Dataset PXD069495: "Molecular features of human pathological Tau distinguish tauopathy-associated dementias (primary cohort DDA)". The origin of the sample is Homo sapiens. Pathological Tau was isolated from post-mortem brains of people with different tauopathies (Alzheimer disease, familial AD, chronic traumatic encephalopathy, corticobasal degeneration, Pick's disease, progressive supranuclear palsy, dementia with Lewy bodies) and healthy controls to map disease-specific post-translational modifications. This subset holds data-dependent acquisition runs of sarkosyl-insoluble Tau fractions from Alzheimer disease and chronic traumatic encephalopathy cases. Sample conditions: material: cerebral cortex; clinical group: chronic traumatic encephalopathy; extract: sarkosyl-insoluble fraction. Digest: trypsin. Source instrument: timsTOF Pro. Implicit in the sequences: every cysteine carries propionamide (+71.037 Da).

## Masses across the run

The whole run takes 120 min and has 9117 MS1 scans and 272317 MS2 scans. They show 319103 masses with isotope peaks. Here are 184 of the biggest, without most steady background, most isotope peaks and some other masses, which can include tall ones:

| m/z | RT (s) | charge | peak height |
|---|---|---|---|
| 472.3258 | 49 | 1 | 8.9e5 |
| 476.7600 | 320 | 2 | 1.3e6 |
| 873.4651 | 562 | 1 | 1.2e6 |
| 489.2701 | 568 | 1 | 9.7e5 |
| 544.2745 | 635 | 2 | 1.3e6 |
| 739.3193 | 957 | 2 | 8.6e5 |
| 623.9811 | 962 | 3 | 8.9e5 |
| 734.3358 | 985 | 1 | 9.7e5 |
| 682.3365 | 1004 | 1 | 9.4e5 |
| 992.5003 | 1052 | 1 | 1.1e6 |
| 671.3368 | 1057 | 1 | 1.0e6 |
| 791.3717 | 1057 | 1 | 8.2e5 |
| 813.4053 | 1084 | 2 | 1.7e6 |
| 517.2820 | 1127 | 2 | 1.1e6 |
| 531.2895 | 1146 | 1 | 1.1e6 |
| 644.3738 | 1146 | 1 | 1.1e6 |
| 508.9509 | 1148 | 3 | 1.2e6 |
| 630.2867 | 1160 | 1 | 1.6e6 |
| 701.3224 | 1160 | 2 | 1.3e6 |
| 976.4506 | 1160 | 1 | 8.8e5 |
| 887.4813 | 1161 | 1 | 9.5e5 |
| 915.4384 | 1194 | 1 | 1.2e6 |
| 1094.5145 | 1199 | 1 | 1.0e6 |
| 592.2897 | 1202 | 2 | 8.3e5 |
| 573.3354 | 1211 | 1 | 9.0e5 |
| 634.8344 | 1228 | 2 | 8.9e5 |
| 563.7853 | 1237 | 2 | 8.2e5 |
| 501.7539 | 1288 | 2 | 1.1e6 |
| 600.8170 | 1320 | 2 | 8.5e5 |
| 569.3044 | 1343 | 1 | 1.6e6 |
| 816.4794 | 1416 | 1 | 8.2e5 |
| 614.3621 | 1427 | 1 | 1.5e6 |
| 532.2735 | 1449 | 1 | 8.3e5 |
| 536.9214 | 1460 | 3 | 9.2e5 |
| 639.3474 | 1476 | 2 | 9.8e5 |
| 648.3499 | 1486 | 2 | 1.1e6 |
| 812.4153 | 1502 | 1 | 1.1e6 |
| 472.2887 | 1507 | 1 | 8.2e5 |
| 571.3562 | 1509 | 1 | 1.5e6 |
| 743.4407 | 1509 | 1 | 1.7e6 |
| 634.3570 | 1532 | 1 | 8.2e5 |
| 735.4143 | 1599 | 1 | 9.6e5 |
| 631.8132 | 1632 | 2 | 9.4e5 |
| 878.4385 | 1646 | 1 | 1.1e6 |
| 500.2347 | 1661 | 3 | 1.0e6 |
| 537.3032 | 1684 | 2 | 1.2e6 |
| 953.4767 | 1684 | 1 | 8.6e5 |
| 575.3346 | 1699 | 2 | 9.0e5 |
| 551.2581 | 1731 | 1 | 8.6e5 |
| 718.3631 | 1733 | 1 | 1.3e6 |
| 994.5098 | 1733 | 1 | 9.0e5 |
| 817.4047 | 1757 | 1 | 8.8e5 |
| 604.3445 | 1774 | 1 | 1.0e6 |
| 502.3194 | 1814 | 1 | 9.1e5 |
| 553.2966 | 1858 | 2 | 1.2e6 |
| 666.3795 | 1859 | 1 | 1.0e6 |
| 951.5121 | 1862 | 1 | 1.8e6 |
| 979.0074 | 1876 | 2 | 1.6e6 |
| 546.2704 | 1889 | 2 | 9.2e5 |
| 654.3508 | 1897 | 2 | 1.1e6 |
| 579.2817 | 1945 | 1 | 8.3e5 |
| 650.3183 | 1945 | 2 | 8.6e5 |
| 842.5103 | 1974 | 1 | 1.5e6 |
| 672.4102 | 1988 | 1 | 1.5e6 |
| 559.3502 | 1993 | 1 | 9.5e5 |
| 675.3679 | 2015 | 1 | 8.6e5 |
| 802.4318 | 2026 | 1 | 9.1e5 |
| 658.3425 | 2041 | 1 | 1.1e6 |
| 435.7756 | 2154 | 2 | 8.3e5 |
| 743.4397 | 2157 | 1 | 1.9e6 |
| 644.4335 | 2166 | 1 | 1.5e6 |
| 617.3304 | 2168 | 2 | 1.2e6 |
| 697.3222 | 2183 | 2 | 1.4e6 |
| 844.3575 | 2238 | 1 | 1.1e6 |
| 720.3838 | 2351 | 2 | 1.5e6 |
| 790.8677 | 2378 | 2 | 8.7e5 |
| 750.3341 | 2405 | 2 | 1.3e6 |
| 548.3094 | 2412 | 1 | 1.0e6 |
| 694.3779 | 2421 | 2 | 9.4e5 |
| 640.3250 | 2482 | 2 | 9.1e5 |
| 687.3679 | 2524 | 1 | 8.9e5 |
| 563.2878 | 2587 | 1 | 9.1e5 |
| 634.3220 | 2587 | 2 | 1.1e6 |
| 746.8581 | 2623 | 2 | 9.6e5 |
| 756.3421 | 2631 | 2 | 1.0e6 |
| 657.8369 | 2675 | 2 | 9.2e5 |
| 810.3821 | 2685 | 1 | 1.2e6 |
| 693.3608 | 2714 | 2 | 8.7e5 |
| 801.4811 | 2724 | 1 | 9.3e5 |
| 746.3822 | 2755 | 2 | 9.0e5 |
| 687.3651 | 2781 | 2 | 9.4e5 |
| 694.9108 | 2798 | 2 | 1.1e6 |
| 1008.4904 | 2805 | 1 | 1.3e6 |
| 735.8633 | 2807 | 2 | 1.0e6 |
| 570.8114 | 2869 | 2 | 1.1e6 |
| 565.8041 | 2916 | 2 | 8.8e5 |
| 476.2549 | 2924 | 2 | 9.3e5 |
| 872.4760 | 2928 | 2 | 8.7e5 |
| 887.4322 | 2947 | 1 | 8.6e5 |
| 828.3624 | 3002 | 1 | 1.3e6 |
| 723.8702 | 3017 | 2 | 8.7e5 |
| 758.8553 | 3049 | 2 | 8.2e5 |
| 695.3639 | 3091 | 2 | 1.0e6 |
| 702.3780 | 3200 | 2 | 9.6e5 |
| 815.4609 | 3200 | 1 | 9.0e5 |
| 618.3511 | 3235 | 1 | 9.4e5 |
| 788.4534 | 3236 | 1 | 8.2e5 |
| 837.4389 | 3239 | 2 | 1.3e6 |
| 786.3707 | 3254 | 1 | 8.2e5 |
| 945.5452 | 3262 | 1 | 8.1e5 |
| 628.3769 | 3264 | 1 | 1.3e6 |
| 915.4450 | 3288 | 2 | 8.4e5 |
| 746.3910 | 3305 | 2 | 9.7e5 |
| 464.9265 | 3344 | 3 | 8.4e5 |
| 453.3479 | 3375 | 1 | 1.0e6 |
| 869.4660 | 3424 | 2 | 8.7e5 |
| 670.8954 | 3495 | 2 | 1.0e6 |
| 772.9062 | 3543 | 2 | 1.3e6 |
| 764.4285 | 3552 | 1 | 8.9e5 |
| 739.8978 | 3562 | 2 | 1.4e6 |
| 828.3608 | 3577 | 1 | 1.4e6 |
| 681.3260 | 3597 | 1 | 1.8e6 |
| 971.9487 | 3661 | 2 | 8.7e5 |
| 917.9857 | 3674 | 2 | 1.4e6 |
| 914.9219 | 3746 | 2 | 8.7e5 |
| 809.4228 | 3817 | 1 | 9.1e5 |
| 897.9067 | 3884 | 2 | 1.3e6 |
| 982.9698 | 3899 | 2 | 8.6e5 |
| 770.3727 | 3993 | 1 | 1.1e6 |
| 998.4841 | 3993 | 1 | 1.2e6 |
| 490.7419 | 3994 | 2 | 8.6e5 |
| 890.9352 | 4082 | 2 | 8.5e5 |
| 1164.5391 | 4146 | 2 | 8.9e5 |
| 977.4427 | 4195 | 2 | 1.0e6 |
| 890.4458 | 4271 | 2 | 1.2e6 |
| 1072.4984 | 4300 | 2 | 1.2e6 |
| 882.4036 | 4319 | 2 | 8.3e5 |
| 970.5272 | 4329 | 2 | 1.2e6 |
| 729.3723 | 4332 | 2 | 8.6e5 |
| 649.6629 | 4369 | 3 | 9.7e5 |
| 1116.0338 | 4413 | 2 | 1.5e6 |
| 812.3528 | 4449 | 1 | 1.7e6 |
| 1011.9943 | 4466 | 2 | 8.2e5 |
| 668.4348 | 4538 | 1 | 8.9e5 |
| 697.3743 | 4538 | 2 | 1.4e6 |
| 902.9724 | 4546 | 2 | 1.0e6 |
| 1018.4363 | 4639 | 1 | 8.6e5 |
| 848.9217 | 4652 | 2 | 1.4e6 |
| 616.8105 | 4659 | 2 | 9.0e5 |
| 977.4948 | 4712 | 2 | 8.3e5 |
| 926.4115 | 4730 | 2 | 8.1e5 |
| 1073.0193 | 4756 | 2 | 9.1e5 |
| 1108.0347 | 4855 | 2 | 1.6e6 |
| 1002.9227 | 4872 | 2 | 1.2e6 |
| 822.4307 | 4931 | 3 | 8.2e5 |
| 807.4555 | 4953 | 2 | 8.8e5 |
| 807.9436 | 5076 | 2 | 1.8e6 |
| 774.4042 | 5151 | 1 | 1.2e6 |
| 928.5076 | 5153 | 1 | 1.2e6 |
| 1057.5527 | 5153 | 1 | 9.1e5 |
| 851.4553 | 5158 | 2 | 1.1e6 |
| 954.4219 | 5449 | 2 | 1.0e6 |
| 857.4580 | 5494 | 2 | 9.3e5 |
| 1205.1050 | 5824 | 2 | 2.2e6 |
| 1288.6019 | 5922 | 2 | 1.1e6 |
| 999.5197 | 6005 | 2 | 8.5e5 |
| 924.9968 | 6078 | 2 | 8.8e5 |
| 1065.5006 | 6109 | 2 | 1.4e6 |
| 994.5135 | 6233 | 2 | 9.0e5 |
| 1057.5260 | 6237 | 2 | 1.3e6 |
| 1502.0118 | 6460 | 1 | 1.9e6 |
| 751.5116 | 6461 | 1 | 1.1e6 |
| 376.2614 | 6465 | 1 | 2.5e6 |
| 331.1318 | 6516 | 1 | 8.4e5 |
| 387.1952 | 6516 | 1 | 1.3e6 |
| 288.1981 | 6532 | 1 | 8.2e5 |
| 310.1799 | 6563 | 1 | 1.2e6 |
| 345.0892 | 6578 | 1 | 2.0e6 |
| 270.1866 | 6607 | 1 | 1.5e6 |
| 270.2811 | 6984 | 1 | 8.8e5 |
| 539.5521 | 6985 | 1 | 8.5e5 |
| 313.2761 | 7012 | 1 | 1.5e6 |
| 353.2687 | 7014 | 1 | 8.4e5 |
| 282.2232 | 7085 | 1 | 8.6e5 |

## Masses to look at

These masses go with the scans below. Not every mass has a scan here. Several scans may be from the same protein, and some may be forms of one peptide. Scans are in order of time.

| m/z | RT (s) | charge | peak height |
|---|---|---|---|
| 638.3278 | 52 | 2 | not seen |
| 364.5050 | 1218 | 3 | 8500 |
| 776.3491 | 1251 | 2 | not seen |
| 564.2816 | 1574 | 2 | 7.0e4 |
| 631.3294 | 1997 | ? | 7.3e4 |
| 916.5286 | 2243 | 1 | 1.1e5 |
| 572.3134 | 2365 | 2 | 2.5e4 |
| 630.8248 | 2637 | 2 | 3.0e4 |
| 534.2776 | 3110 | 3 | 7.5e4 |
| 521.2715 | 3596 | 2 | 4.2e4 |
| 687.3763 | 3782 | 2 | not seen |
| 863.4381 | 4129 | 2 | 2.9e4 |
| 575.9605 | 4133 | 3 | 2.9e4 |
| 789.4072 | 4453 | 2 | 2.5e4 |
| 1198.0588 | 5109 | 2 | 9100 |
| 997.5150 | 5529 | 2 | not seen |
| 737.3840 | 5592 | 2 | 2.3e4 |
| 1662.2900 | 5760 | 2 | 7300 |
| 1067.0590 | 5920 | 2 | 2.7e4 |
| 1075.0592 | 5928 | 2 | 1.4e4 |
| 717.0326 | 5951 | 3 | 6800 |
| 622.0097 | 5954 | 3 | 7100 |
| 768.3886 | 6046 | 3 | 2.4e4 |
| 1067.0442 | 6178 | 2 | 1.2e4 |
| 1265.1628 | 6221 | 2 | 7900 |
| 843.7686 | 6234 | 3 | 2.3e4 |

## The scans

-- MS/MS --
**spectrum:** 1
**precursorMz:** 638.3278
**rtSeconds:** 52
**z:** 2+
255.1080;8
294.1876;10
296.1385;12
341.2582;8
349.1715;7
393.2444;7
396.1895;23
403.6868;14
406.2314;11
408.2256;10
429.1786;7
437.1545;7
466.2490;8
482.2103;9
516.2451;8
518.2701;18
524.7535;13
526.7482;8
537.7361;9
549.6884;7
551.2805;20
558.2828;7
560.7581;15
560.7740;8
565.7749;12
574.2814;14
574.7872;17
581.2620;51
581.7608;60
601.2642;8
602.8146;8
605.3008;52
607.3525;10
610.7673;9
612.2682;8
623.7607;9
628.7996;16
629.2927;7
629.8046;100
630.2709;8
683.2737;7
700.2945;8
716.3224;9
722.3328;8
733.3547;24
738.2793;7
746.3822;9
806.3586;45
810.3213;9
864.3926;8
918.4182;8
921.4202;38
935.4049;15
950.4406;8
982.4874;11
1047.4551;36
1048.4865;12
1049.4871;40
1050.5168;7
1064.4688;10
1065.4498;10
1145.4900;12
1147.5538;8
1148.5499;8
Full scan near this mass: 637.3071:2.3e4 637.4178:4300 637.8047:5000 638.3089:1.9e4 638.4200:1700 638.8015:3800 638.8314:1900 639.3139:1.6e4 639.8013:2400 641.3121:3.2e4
Fragment annotation: y(3) (408.23), y(6) (806.36), y(6)^2 (403.69), y(7) (935.40), y(8) (1048.49), y(8)^2 (524.75), y(9) (1147.55), y(9)^2 (574.28), b(3) (341.26), b(5) (607.35), b(8) (982.49), y(9)-NH3^2 (565.77), precursor-NH3^2 (629.80), y(9)^2 iso1 (574.79)
Putative peptide: KVIEHCSNFK (secure)
Likely co-fragmented peptide: QVQGMQSSQQR [z=2] - y(4) (518.27), y(5) (605.30), y(6) (733.35), y(8) (921.42), y(9) (1049.49), y(10) (1148.55)

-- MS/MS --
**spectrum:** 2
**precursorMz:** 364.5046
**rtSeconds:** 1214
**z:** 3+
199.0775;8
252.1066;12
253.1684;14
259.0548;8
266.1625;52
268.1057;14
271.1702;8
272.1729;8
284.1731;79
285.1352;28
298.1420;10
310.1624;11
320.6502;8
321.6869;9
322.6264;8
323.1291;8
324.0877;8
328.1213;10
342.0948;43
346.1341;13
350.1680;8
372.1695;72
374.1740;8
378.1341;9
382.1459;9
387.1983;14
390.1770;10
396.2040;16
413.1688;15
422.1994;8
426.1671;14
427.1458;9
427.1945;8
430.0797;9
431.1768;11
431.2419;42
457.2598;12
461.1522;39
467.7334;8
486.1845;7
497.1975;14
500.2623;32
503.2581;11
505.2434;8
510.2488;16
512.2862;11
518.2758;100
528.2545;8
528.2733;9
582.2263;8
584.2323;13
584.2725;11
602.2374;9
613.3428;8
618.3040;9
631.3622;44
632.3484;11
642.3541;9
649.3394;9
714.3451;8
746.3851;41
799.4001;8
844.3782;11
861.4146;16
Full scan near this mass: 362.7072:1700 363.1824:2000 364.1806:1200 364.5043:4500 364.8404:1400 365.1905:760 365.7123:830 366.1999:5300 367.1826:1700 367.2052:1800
Fragment annotation: y(2) (284.17), y(3) (431.24), y(4) (518.28), y(5) (631.36), y(6) (746.39), y(7) (861.41), b(4) (461.15), y(2)-H2O (266.16), y(4)-H2O (500.26), y(5)-H2O (613.34), y(7)-NH3 (844.38), y(7)-H2O^2 (422.20), SFH internal (372.17), DDLS internal (431.18)
Putative peptide: TEDDLSFHK (secure)

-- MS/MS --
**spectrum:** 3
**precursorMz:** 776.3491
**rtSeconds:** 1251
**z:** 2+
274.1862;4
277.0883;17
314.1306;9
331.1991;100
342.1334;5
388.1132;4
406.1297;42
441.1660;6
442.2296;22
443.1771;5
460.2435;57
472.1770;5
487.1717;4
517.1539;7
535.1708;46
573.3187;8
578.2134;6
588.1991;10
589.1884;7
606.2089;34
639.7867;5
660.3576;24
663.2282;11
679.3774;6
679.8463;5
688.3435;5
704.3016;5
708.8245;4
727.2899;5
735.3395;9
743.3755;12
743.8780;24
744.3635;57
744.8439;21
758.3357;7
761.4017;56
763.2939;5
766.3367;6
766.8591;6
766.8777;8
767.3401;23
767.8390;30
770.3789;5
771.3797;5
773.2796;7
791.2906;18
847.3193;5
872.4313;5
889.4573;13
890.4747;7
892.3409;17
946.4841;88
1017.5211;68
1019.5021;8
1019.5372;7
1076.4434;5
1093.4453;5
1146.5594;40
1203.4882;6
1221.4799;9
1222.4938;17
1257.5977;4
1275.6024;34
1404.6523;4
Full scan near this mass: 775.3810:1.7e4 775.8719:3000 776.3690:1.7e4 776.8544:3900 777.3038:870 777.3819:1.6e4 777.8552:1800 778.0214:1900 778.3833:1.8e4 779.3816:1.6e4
Fragment annotation: y(3) (331.20), y(4) (460.24), y(5) (573.32), y(6) (660.36), y(7) (761.40), y(8) (889.46), y(9) (946.48), y(10) (1017.52), y(11) (1146.56), y(12) (1275.60), y(13) (1404.65), b(2) (277.09), b(3) (406.13), b(4) (535.17), b(5) (606.21), b(6) (663.23), b(7) (791.29), b(8) (892.34), b(11) (1221.48), y(4)-H2O (442.23), y(7)-NH3 (744.36), y(8)-NH3 (872.43), y(12)-H2O (1257.60), b(3)-H2O (388.11), b(4)-H2O (517.15), b(5)-H2O (588.20), b(7)-CH4SO (727.29), b(7)-H2O (773.28), b(11)-H2O (1203.49), a(5) (578.21), a(7) (763.29), precursor-H2O^2 (767.34), precursor-NH3^2 (767.84)
Putative peptide: M(ox)EEEAGQTSIEPSK (secure)

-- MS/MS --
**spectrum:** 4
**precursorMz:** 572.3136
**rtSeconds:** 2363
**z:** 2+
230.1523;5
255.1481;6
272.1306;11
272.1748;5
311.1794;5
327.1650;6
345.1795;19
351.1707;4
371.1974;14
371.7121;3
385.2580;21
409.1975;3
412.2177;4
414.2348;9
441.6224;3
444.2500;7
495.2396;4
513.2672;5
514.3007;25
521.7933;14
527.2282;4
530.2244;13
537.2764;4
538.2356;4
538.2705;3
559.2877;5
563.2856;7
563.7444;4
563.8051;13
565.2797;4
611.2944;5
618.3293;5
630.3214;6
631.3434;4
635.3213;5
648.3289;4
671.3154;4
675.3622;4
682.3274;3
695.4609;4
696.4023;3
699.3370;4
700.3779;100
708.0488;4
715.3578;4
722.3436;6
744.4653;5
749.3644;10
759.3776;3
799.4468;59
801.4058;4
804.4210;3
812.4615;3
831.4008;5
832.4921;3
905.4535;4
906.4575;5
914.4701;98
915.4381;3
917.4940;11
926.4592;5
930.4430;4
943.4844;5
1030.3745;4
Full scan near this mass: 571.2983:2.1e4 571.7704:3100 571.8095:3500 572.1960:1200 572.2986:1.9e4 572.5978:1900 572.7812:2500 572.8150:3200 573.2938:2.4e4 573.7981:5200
Fragment annotation: y(2) (272.17), y(3) (385.26), y(4) (514.30), y(5) (700.38), y(6) (799.45), y(7) (914.47), y(8)^2 (521.79), b(2) (230.15), b(3) (345.18), b(4) (444.25), b(5) (630.32), b(6) (759.38), y(2)-NH3 (255.15), y(8)-NH3^2 (513.27), b(3)-H2O (327.17), precursor-NH3^2 (563.81), DVWE internal (530.22)
Putative peptide: TKDVWEIPR (secure)

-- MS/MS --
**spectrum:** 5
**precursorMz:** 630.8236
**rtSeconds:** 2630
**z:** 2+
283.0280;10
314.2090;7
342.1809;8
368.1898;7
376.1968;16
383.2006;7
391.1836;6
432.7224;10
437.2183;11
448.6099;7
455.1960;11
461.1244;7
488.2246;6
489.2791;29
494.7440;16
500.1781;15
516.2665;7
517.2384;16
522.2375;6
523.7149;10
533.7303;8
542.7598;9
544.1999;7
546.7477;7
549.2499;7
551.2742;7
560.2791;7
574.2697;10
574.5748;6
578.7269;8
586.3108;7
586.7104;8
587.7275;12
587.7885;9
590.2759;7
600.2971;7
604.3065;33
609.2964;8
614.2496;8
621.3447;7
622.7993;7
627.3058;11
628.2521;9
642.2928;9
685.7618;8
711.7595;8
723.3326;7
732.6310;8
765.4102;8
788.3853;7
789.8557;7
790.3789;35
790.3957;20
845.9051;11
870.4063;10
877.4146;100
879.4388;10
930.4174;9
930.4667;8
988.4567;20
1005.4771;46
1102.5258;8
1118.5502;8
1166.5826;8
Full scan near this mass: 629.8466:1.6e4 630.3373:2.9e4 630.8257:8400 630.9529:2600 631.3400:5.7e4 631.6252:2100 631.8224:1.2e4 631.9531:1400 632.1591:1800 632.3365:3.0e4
Fragment annotation: y(3) (376.20), y(4) (489.28), y(5) (604.31), y(6) (790.38), y(7) (877.41), y(8) (1005.48), y(9) (1118.55), y(8)-NH3 (988.46), y(9)-NH3^2 (551.27)
Putative peptide: AAIQSWDINSR (secure)

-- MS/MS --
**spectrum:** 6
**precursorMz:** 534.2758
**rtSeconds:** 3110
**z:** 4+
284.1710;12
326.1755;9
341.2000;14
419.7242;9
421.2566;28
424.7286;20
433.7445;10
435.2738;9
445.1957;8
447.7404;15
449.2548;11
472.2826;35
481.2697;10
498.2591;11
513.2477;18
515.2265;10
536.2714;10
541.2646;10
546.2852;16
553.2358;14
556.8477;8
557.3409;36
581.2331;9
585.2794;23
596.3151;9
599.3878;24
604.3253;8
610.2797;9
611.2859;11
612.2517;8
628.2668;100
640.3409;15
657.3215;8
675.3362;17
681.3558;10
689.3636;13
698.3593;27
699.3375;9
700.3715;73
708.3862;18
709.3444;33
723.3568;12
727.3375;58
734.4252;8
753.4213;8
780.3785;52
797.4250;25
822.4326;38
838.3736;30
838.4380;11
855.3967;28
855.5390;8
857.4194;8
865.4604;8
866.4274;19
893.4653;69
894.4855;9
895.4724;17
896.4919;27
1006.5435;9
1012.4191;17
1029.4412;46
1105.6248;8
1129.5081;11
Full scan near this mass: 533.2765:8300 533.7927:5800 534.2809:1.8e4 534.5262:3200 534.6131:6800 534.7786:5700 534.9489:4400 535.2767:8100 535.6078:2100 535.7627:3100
Fragment annotation: y(2) (284.17), y(4) (513.25), y(5) (628.27), y(6) (727.34), y(7) (855.40), y(8) (1029.44), y(8)^2 (515.23), y(14)^2 (857.42), b(4) (421.26), b(6) (708.39), b(7) (822.43), b(8) (893.47), b(9) (1006.54), b(10) (1105.62), b(11)^2 (640.34), y(7)-NH3 (838.37), y(8)-NH3 (1012.42)
Putative peptide: IAVHLCNALVCQVDNDHK (secure)

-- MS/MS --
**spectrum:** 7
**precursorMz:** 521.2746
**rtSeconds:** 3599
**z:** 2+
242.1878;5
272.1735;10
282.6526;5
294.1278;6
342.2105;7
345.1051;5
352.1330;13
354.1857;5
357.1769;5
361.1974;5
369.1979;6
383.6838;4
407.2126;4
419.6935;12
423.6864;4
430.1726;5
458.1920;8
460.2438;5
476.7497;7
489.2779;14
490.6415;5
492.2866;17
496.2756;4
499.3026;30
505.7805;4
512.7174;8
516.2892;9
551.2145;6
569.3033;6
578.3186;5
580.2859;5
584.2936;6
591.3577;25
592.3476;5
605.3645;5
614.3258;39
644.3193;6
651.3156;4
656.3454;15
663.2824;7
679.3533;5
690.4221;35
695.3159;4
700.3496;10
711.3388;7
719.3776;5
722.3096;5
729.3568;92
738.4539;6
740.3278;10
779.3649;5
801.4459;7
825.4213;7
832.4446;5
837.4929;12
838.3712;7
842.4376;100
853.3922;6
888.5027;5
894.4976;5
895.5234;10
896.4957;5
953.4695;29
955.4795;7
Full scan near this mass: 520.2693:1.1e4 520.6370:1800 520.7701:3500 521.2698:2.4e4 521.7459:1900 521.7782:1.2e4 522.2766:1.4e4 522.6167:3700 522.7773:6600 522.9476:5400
Fragment annotation: y(4) (492.29), y(5) (591.36), y(6) (690.42), y(7) (837.49), b(3) (352.13), b(6) (651.32), y(2)-H2O (242.19), precursor-CH4SO^2 (489.28)
Putative peptide: M(ox)GFVVTMLK (secure)

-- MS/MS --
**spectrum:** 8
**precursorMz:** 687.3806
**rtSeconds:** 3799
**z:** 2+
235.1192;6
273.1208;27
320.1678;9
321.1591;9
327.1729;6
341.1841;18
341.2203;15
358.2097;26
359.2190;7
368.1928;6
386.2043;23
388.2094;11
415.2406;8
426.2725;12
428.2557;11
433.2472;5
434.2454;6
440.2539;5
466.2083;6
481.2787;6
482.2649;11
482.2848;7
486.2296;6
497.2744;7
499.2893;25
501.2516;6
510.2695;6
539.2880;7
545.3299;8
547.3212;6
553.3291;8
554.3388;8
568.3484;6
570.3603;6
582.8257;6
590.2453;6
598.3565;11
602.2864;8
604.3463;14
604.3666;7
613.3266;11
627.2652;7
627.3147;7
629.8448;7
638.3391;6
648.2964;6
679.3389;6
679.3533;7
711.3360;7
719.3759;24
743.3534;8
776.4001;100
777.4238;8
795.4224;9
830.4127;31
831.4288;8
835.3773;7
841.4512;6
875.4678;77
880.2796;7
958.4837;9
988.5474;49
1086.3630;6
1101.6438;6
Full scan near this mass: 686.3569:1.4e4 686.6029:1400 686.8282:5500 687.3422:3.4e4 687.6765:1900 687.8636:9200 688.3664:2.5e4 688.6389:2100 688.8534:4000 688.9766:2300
Fragment annotation: y(2) (321.16), y(3) (434.25), y(4) (547.32), y(5) (604.35), y(6) (719.38), y(7) (776.40), y(8) (875.47), y(9) (988.55), y(10) (1101.64), b(3) (273.12), b(4) (386.20), b(5) (499.29), b(6) (598.36), b(4)-H2O (368.19), b(5)-H2O (481.28), b(5)-NH3 (482.26), a(4) (358.21), a(6) (570.36), NIL internal (341.22)
Putative peptide: SANILVGN(deam)GLICK (secure)

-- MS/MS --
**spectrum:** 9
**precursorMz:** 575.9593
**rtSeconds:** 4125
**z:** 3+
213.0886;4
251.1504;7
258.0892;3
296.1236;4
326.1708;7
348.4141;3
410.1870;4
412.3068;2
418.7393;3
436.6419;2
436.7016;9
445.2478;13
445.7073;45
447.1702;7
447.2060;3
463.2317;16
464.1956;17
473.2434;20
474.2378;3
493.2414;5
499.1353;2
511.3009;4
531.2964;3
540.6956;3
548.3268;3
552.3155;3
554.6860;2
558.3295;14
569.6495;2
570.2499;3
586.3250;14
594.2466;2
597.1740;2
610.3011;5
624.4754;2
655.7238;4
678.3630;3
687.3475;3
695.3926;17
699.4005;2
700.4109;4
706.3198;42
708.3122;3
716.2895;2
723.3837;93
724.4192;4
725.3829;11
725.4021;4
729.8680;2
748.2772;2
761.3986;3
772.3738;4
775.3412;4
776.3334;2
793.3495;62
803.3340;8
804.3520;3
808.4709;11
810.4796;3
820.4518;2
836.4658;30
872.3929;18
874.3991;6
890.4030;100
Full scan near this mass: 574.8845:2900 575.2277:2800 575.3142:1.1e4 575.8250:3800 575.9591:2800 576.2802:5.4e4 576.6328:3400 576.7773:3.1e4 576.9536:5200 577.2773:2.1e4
Fragment annotation: y(3) (464.20), y(5) (706.32), y(6) (793.35), y(7) (890.40), y(7)^2 (445.71), b(2) (251.15), b(4) (463.23), b(6) (723.38), b(7) (836.47), b(7)^2 (418.74), y(3)-NH3 (447.17), y(6)-H2O (775.34), y(6)-NH3 (776.33), y(7)-H2O (872.39), y(7)-H2O^2 (436.70), y(8)-H2O^2 (493.24), a(6) (695.39), a(7) (808.47), PD internal (213.09), PDI internal (326.17), FLPS internal (445.25), PDIF internal (473.24), PDIFL internal (586.33), PSEICD internal (716.29)
Putative peptide: LHPDIFLPSEICDR (secure)

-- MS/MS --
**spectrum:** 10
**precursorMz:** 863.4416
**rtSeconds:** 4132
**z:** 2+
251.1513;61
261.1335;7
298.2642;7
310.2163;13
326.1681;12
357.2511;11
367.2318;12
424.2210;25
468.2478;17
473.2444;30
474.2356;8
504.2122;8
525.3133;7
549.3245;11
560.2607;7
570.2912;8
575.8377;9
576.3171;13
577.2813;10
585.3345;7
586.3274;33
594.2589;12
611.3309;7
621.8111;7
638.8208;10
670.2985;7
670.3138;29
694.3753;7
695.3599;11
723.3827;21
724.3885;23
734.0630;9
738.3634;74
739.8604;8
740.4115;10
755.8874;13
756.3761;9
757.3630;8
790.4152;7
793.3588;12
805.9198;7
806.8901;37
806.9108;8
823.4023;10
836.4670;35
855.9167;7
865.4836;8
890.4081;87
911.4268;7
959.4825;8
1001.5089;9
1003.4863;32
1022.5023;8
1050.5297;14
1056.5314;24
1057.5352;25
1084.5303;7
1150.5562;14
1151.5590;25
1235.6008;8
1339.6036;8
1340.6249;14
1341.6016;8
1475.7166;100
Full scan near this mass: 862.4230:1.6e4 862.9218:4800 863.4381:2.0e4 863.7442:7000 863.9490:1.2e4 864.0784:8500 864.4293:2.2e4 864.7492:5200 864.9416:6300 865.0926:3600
Same neutral mass as scan 9, at another charge and at about the same time. The peaks in common include scan 9's b(2), b(6), b(7), y(6) and y(7).
Fragment annotation: y(4) (577.28), y(6) (793.36), y(7) (890.41), y(8) (1003.49), y(9) (1150.56), y(12) (1475.72), y(12)^2 (738.36), y(13)^2 (806.89), b(2) (251.15), b(5) (576.32), b(6) (723.38), b(7) (836.47), y(4)-NH3 (560.26), SEIC internal (504.21), PDIFL internal (586.33)
Putative peptide: LHPDIFLPSEICDR (secure)

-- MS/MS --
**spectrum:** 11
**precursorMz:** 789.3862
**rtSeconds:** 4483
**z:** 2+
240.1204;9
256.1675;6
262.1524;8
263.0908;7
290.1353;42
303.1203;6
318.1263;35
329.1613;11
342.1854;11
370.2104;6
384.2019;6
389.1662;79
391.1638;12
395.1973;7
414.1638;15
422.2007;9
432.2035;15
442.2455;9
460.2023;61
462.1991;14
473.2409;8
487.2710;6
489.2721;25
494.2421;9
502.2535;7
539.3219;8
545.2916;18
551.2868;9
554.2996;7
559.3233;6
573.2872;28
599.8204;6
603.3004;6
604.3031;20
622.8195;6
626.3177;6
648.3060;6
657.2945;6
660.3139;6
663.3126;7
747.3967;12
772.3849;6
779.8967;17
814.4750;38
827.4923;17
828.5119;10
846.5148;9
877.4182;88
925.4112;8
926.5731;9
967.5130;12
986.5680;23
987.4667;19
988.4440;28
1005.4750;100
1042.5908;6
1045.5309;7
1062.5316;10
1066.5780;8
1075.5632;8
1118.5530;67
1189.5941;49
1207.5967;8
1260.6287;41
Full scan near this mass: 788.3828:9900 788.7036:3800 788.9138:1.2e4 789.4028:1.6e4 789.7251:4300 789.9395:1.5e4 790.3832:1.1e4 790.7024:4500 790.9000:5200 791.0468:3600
Against scan 5, this peptide measures about 317.13 Da heavier. Shared peaks include scan 5's y(4), y(5), y(7), y(8) and y(9).
Fragment annotation: y(2) (262.15), y(4) (489.27), y(5) (604.30), y(7) (877.42), y(8) (1005.48), y(9) (1118.55), y(10) (1189.59), y(11) (1260.63), b(2) (318.13), b(3) (389.17), b(4) (460.20), b(5) (573.29), y(6)-H2O (772.38), y(8)-H2O (987.47), y(8)-NH3 (988.44), y(8)-H2O^2 (494.24), a(2) (290.14), a(4) (432.20), a(5) (545.29), AAI internal (256.17), WAA internal (329.16), WAAI internal (442.25)
Putative peptide: MWAAIQSWDINSR (secure)

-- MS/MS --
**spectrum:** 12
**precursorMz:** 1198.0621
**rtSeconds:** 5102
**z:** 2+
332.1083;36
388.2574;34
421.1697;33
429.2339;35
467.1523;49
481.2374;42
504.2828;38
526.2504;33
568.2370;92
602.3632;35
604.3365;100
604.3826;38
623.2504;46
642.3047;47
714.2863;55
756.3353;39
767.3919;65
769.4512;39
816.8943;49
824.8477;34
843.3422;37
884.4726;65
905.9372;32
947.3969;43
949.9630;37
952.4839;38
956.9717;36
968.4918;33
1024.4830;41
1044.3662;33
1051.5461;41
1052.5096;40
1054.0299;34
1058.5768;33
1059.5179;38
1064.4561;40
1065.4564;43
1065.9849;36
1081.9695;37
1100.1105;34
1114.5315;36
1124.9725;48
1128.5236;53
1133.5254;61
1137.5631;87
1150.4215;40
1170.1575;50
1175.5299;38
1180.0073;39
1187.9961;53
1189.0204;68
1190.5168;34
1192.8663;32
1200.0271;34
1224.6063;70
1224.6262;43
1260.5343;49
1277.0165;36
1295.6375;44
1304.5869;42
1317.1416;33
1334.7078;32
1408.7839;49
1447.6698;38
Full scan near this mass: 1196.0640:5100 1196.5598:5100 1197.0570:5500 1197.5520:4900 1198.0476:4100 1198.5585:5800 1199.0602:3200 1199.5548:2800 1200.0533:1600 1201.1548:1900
Fragment annotation: y(3) (388.26), y(5) (604.34), y(6) (767.39), y(8) (1024.48), y(9) (1137.56), y(10) (1224.61), y(11) (1295.64), y(17)^2 (949.96), b(5) (568.24), b(7) (843.34), y(16)-NH3^2 (905.94), EQY internal (421.17)
Putative peptide: YEFGACTGSLASLEQYSEQLK (secure)

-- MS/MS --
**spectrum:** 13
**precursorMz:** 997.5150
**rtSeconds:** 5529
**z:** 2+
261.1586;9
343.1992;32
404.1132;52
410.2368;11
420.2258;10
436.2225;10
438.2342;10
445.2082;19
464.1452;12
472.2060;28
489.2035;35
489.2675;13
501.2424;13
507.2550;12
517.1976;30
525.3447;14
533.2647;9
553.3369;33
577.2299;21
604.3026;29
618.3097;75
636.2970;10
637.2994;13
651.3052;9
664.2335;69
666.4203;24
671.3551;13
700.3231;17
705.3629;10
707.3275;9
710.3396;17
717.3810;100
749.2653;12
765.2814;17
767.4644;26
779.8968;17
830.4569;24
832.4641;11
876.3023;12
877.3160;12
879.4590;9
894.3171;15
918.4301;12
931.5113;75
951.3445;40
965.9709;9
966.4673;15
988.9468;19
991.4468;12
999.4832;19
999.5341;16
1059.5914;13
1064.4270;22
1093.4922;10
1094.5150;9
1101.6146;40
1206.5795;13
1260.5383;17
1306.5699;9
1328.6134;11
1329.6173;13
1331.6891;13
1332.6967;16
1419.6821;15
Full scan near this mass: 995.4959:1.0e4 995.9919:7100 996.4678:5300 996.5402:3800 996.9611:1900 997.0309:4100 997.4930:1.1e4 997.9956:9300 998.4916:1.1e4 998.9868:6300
Fragment annotation: y(4) (436.22), y(5) (507.26), y(6) (636.30), y(13) (1328.61), b(3) (343.20), b(5) (553.34), b(6) (666.42), b(7) (767.46), y(10)-H2O (918.43), a(5) (525.34), y(13) iso1 (1329.62)
Putative peptide: TQIPILTYQGGSVEAAQAF (probable)

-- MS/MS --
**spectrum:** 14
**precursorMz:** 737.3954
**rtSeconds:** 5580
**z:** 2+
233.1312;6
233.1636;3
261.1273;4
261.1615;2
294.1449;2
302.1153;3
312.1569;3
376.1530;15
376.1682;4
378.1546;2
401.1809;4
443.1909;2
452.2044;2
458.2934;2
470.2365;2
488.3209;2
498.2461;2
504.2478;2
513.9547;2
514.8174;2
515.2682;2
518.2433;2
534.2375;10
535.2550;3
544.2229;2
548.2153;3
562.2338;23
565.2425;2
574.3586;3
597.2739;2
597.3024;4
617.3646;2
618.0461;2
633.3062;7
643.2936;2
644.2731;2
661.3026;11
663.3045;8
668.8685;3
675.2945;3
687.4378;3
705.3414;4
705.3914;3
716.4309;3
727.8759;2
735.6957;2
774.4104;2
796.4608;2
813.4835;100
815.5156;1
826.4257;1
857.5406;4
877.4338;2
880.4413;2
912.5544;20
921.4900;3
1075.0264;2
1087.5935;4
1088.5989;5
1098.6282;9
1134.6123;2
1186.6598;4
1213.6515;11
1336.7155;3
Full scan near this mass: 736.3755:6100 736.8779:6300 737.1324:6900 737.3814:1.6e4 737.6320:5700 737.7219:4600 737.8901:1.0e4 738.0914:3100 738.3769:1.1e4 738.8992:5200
Fragment annotation: y(4) (488.32), y(5) (617.36), y(6) (716.43), y(7) (813.48), y(8) (912.55), y(9) (1098.63), y(10) (1213.65), b(2) (261.13), b(3) (376.15), b(4) (562.23), b(5) (661.30), y(7)-NH3 (796.46), b(3)-CH4SO (312.16), b(4)-H2O (544.22), b(5)-CH4SO (597.30), b(5)-H2O (643.29), a(2) (233.13), a(4) (534.24), a(5) (633.31), precursor-CH4SO^2 (705.39), DW internal (302.12), DWV internal (401.18)
Putative peptide: M(ox)IDWVPVESLLR (secure)

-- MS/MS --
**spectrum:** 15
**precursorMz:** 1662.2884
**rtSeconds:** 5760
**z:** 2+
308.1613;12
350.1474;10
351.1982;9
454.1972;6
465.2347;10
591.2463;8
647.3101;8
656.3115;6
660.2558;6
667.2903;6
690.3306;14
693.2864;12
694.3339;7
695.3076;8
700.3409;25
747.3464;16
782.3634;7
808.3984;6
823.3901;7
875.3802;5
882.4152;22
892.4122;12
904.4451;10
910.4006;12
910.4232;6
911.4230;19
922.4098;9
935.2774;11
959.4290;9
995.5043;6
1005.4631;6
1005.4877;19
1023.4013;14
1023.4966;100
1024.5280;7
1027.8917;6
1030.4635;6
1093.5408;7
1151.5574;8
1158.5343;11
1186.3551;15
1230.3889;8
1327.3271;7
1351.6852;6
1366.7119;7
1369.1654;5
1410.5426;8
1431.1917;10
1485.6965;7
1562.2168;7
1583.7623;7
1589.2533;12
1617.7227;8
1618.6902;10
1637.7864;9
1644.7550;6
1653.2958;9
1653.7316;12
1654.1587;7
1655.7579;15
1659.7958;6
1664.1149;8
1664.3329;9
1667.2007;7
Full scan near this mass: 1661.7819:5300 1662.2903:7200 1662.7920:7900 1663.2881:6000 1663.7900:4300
Fragment annotation: y(3) (351.20), y(5) (700.34), y(28)^2 (1562.22), b(7) (690.33), b(8) (747.35), b(9) (910.42), b(10) (1023.50), b(14) (1485.70), b(16) (1655.76), y(16)-NH3^2 (911.42), b(9)-H2O (892.41), b(10)-H2O (1005.49), b(16)-H2O (1637.79), a(9) (882.42), a(10) (995.50), precursor-H2O^2 (1653.30), precursor-NH3^2 (1653.73)
Putative peptide: SLTTGETGYIPSN(deam)YVAPVDSIQAEEWYFGK (uncertain) or SLTTGETGYIPSNYVAPVDSIQ(deam)AEEWYFGK (outside chance)

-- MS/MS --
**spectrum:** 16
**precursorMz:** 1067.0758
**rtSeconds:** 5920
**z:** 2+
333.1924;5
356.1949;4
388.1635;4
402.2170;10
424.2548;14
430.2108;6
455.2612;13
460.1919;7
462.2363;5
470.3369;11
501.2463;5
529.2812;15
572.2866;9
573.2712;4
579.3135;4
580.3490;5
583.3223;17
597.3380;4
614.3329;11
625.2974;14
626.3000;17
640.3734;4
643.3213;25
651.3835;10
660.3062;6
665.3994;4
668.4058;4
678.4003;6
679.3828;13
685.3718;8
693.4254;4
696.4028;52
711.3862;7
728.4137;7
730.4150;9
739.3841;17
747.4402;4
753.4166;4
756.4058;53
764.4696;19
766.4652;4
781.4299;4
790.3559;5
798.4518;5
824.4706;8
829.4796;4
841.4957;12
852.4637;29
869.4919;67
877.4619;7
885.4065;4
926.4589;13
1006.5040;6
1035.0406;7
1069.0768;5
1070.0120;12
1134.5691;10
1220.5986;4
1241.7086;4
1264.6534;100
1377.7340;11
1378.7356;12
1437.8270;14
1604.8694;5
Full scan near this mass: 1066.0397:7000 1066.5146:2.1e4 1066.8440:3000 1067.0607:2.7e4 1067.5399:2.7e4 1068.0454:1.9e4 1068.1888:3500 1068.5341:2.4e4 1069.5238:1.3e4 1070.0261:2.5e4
Fragment annotation: y(2) (333.19), y(3) (462.24), y(4) (625.30), y(7) (926.46), y(10) (1264.65), y(11) (1377.73), y(13) (1604.87), y(14)^2 (852.46), b(4) (430.21), b(5) (529.28), b(6) (643.32), b(7) (756.41), b(8) (869.49), b(6)-NH3 (626.30), b(7)-NH3 (739.38), b(13)-NH3 (1378.74), a(4) (402.22), a(7) (728.41), a(8) (841.50), CVN internal (388.16), CVNL internal (501.25)
Putative peptide: LAACVNLIPQITSIYEWK (secure)

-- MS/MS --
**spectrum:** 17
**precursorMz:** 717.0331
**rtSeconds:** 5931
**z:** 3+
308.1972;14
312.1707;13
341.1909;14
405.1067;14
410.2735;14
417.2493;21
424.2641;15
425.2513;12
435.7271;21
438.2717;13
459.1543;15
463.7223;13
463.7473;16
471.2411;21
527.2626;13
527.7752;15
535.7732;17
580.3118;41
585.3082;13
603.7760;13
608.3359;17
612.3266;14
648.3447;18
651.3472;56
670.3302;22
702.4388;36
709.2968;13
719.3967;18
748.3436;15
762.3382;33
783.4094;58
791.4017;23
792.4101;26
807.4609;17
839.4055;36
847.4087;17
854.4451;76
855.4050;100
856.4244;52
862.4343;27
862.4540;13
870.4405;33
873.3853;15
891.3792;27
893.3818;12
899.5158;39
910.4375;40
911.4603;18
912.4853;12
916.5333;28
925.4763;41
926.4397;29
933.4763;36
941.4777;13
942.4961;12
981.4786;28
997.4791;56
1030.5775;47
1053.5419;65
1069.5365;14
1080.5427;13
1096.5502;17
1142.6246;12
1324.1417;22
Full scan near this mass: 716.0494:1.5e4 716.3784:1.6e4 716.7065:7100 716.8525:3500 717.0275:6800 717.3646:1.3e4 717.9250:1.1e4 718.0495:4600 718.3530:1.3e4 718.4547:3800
Fragment annotation: y(3) (417.25), y(4) (580.31), y(5) (651.35), y(7) (855.41), y(8) (926.44), y(8)^2 (463.72), y(9) (997.48), y(10) (1096.55), b(4) (438.27), b(7) (783.41), b(8) (854.45), b(9) (925.48), b(10) (1053.54), y(7)-CH4SO (791.40), y(9)-CH4SO (933.48), y(16)-H2O^2 (847.41), a(4) (410.27)
Putative peptide: LPNLVDMAAQVAAGM(ox)AYIER (secure)

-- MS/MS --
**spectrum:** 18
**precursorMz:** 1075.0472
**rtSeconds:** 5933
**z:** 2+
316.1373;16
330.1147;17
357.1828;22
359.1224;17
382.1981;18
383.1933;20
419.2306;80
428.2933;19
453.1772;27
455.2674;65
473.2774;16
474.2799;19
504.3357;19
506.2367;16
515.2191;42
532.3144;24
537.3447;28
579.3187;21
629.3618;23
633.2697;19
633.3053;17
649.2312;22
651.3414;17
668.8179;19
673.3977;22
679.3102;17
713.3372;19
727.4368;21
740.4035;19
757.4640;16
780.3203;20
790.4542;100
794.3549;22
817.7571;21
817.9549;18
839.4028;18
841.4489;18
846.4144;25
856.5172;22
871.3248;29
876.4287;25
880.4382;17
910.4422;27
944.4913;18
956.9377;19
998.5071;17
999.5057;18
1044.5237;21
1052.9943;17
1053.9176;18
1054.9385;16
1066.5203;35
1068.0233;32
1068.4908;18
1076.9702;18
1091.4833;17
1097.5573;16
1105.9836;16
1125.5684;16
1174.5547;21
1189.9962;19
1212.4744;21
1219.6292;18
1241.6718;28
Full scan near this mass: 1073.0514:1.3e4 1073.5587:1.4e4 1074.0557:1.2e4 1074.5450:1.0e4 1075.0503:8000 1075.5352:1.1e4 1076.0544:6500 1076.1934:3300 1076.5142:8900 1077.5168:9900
Fragment annotation: y(5) (651.34), y(7) (839.40), y(8) (910.44), b(5) (537.34), precursor-NH3^2 (1066.52)
Putative peptide: LPNLVDM(ox)AAQVAAGMAYIER (uncertain)

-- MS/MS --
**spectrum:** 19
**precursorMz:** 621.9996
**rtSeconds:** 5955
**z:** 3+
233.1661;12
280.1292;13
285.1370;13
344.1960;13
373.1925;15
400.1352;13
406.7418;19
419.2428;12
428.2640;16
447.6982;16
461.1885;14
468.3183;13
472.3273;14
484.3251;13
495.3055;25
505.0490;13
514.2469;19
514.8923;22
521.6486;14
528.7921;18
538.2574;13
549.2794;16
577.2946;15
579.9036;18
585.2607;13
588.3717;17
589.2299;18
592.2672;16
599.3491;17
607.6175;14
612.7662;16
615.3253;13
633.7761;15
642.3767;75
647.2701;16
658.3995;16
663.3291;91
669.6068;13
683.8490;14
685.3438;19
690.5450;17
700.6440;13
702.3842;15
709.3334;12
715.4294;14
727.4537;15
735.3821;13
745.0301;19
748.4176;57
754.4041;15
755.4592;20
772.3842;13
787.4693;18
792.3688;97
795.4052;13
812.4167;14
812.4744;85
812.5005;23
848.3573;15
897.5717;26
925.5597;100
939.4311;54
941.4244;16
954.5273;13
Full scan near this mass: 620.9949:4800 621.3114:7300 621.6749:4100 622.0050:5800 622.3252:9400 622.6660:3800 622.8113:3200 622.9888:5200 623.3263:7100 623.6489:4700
Fragment annotation: y(4) (549.28), y(5) (663.33), y(6) (792.37), y(7) (939.43), y(11)^2 (685.34), b(4) (495.31), b(5) (642.38), b(6) (755.46), b(7) (812.47), b(7)^2 (406.74), b(8) (925.56), a(8) (897.57)
Putative peptide: RPLQFLGLFENSLCR (secure)

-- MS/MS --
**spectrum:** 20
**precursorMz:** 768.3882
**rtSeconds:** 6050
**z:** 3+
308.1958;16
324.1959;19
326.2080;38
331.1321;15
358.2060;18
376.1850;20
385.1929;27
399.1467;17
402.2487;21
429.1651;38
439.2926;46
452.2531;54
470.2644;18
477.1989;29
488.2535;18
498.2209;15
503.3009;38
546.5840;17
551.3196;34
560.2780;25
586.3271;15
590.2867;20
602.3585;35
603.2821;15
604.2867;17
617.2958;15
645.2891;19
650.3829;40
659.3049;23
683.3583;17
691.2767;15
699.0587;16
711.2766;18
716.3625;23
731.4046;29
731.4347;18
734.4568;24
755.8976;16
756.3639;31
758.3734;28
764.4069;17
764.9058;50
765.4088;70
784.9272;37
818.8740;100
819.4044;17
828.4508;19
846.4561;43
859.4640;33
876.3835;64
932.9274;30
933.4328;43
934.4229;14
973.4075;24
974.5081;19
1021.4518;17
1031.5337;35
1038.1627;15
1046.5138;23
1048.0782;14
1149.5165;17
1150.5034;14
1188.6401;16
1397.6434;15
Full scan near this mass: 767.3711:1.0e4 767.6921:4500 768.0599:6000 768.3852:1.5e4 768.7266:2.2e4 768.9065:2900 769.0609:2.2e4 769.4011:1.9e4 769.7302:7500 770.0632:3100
Fragment annotation: y(3) (402.25), y(4) (503.30), y(5) (602.36), y(6) (731.40), y(7) (859.46), b(3) (324.20), b(4) (452.25), b(5) (551.32), b(6) (650.38), y(14)-NH3^2 (818.87)
Putative peptide: (pyro)-QVIQVVLNGMESYQEVTVQR (probable)

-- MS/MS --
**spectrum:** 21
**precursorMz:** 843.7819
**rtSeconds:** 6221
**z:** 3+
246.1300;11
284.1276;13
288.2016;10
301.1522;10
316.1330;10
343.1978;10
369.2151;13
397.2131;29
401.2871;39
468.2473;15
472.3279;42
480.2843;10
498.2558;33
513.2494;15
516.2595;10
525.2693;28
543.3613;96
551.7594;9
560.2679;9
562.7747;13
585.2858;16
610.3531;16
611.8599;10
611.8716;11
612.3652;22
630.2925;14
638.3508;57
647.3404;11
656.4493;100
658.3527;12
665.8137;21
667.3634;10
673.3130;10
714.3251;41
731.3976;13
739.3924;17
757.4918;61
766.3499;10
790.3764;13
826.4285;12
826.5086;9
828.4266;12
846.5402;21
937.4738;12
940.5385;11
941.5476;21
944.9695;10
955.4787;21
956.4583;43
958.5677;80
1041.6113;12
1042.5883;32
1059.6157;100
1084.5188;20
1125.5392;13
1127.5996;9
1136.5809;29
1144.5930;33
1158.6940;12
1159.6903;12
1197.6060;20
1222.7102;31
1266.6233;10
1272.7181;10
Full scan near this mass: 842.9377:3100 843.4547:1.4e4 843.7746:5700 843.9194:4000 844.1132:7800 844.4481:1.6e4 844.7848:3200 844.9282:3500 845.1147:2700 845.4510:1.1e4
Fragment annotation: y(2) (288.20), y(3) (401.29), y(4) (472.33), y(5) (543.36), y(6) (656.45), y(7) (757.49), y(9) (958.57), y(10) (1059.62), y(11) (1158.69), y(13)^2 (731.40), y(21)^2 (1144.59), b(5) (468.25), b(6) (525.27), b(7) (638.35), b(8) (739.39), b(9) (826.43), b(10) (955.48), b(12) (1197.61), y(8)-H2O (826.51), y(9)-NH3 (941.55), y(10)-H2O (1041.61), y(10)-NH3 (1042.59), y(12)-NH3^2 (658.35), b(10)-H2O (937.47), a(7) (610.35), PEGIT internal (498.26), PEGITS internal (585.29), y(11) iso1 (1159.69)
Putative peptide: GALPEGITSELECVTNSTLAAIIR (secure)

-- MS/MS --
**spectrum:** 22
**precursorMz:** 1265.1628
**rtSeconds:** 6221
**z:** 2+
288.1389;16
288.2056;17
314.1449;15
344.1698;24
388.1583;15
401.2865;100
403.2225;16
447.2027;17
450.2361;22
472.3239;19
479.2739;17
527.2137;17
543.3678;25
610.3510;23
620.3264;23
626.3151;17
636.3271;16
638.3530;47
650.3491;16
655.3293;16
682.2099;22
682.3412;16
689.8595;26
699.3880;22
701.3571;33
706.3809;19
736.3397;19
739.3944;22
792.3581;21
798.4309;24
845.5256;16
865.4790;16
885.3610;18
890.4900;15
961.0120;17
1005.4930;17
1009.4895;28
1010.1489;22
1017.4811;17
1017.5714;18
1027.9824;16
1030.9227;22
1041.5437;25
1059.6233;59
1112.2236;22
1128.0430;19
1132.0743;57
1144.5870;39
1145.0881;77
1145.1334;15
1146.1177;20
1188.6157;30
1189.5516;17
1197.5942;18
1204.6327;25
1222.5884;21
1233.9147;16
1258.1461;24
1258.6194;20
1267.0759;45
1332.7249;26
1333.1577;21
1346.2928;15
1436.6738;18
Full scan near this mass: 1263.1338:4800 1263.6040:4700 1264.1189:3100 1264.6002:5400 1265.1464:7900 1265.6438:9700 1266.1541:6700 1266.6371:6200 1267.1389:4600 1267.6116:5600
Same neutral mass as scan 21, at another charge and at about the same time. The peaks in common include that scan's b(8), b(12), y(2), y(3), y(4), y(5), y(10) and y(21)^2.
Fragment annotation: y(2) (288.21), y(3) (401.29), y(4) (472.32), y(5) (543.37), y(10) (1059.62), y(12) (1332.72), y(21)^2 (1144.59), b(7) (638.35), b(8) (739.39), b(12) (1197.59), b(5)-H2O (450.24), a(7) (610.35), y(21)^2 iso1 (1145.09)
Putative peptide: GALPEGITSELECVTNSTLAAIIR (probable)

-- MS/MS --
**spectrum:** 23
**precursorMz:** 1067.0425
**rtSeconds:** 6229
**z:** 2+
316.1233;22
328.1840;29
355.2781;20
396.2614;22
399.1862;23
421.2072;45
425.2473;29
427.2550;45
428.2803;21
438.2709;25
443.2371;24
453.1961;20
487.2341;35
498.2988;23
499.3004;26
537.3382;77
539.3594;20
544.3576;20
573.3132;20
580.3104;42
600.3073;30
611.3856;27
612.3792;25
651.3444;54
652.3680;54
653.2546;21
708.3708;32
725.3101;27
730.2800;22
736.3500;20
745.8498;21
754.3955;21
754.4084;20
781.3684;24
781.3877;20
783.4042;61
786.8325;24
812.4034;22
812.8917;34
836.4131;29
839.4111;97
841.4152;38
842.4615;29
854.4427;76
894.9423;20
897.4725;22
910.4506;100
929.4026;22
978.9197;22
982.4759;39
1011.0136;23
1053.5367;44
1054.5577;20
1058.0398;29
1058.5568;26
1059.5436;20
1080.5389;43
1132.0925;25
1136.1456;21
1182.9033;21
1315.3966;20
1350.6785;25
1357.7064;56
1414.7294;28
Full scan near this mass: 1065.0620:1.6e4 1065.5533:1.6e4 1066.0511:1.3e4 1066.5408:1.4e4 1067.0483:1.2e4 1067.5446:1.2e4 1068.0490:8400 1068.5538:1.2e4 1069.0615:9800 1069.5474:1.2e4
Against scan 17, this peptide measures about 16.01 Da lighter. The peaks in common include scan 17's b(4), b(7), b(8), b(10), y(4) and y(5). Moved by the same mass: that scan's y(7) to 839.41, y(8) to 910.45, y(10) to 1080.54.
Fragment annotation: y(4) (580.31), y(5) (651.34), y(7) (839.41), y(8) (910.45), y(10) (1080.54), y(13) (1350.68), b(4) (438.27), b(5) (537.34), b(6) (652.37), b(7) (783.40), b(8) (854.44), b(10) (1053.54), precursor-H2O^2 (1058.04), LVD internal (328.18)
Putative peptide: LPNLVDMAAQVAAGMAYIER (secure)

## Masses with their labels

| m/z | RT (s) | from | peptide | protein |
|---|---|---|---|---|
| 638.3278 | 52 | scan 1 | KVIEHCSNFK | ZER1 |
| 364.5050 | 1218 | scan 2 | TEDDLSFHK | FYN |
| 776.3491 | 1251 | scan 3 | M(ox)EEEAGQTSIEPSK | ZER1 |
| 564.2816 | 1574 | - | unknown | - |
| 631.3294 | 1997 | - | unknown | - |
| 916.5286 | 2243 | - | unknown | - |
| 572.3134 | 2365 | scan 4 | TKDVWEIPR | FYN |
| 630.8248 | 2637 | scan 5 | AAIQSWDINSR | ZER1 |
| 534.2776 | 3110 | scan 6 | IAVHLCNALVCQVDNDHK | ZER1 |
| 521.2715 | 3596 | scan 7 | M(ox)GFVVTMLK | ZER1 |
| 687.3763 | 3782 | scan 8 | SANILVGN(deam)GLICK | FYN |
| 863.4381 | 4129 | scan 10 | LHPDIFLPSEICDR | ZER1 |
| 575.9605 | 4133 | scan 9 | LHPDIFLPSEICDR | ZER1 |
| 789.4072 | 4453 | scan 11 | MWAAIQSWDINSR | ZER1 |
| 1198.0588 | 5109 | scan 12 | YEFGACTGSLASLEQYSEQLK | DGLUCY |
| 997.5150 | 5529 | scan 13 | TQIPILTYQGGSVEAAQAF | DGLUCY |
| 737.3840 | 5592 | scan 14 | M(ox)IDWVPVESLLR | ZER1 |
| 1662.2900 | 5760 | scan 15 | SLTTGETGYIPSN(deam)YVAPVDSIQAEEWYFGK (only a guess) | FYN, if the peptide is right |
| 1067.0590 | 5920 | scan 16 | LAACVNLIPQITSIYEWK | CUTA |
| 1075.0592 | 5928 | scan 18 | LPNLVDM(ox)AAQVAAGMAYIER (uncertain) | FYN, if the peptide is right |
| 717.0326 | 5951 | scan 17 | LPNLVDMAAQVAAGM(ox)AYIER | FYN |
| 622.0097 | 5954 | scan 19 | RPLQFLGLFENSLCR | ZER1 |
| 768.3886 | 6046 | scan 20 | (pyro)-QVIQVVLNGMESYQEVTVQR | ZER1 |
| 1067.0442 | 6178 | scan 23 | LPNLVDMAAQVAAGMAYIER | FYN |
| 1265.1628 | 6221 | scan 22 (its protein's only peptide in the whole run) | GALPEGITSELECVTNSTLAAIIR | WASF3 (rests on one peptide) |
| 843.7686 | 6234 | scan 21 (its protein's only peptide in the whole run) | GALPEGITSELECVTNSTLAAIIR | WASF3 (rests on one peptide) |

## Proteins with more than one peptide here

- Scans 1, 3, 5, 6, 7, 9, 10, 11, 14, 19 and 20: 10 peptides of Protein zer-1 homolog (ZER1, Q7Z7L7). These scans cover residues 36-49, 185-196, 300-313, 324-338, 437-456, 498-515, 521-529, 663-675 and 749-758 of its 766 residues.
- Scans 2, 4, 8, 17 and 23: 4 peptides of Tyrosine-protein kinase Fyn (FYN, P06241). These scans cover residues 97-105, 260-268, 364-383 and 393-405 of its 537 residues. Scans 15 and 18 may belong here too.
- Scans 12 and 13: 2 peptides of D-glutamate cyclase, mitochondrial (DGLUCY, Q7Z3D6). These scans cover residues 95-115 and 398-416 of its 616 residues.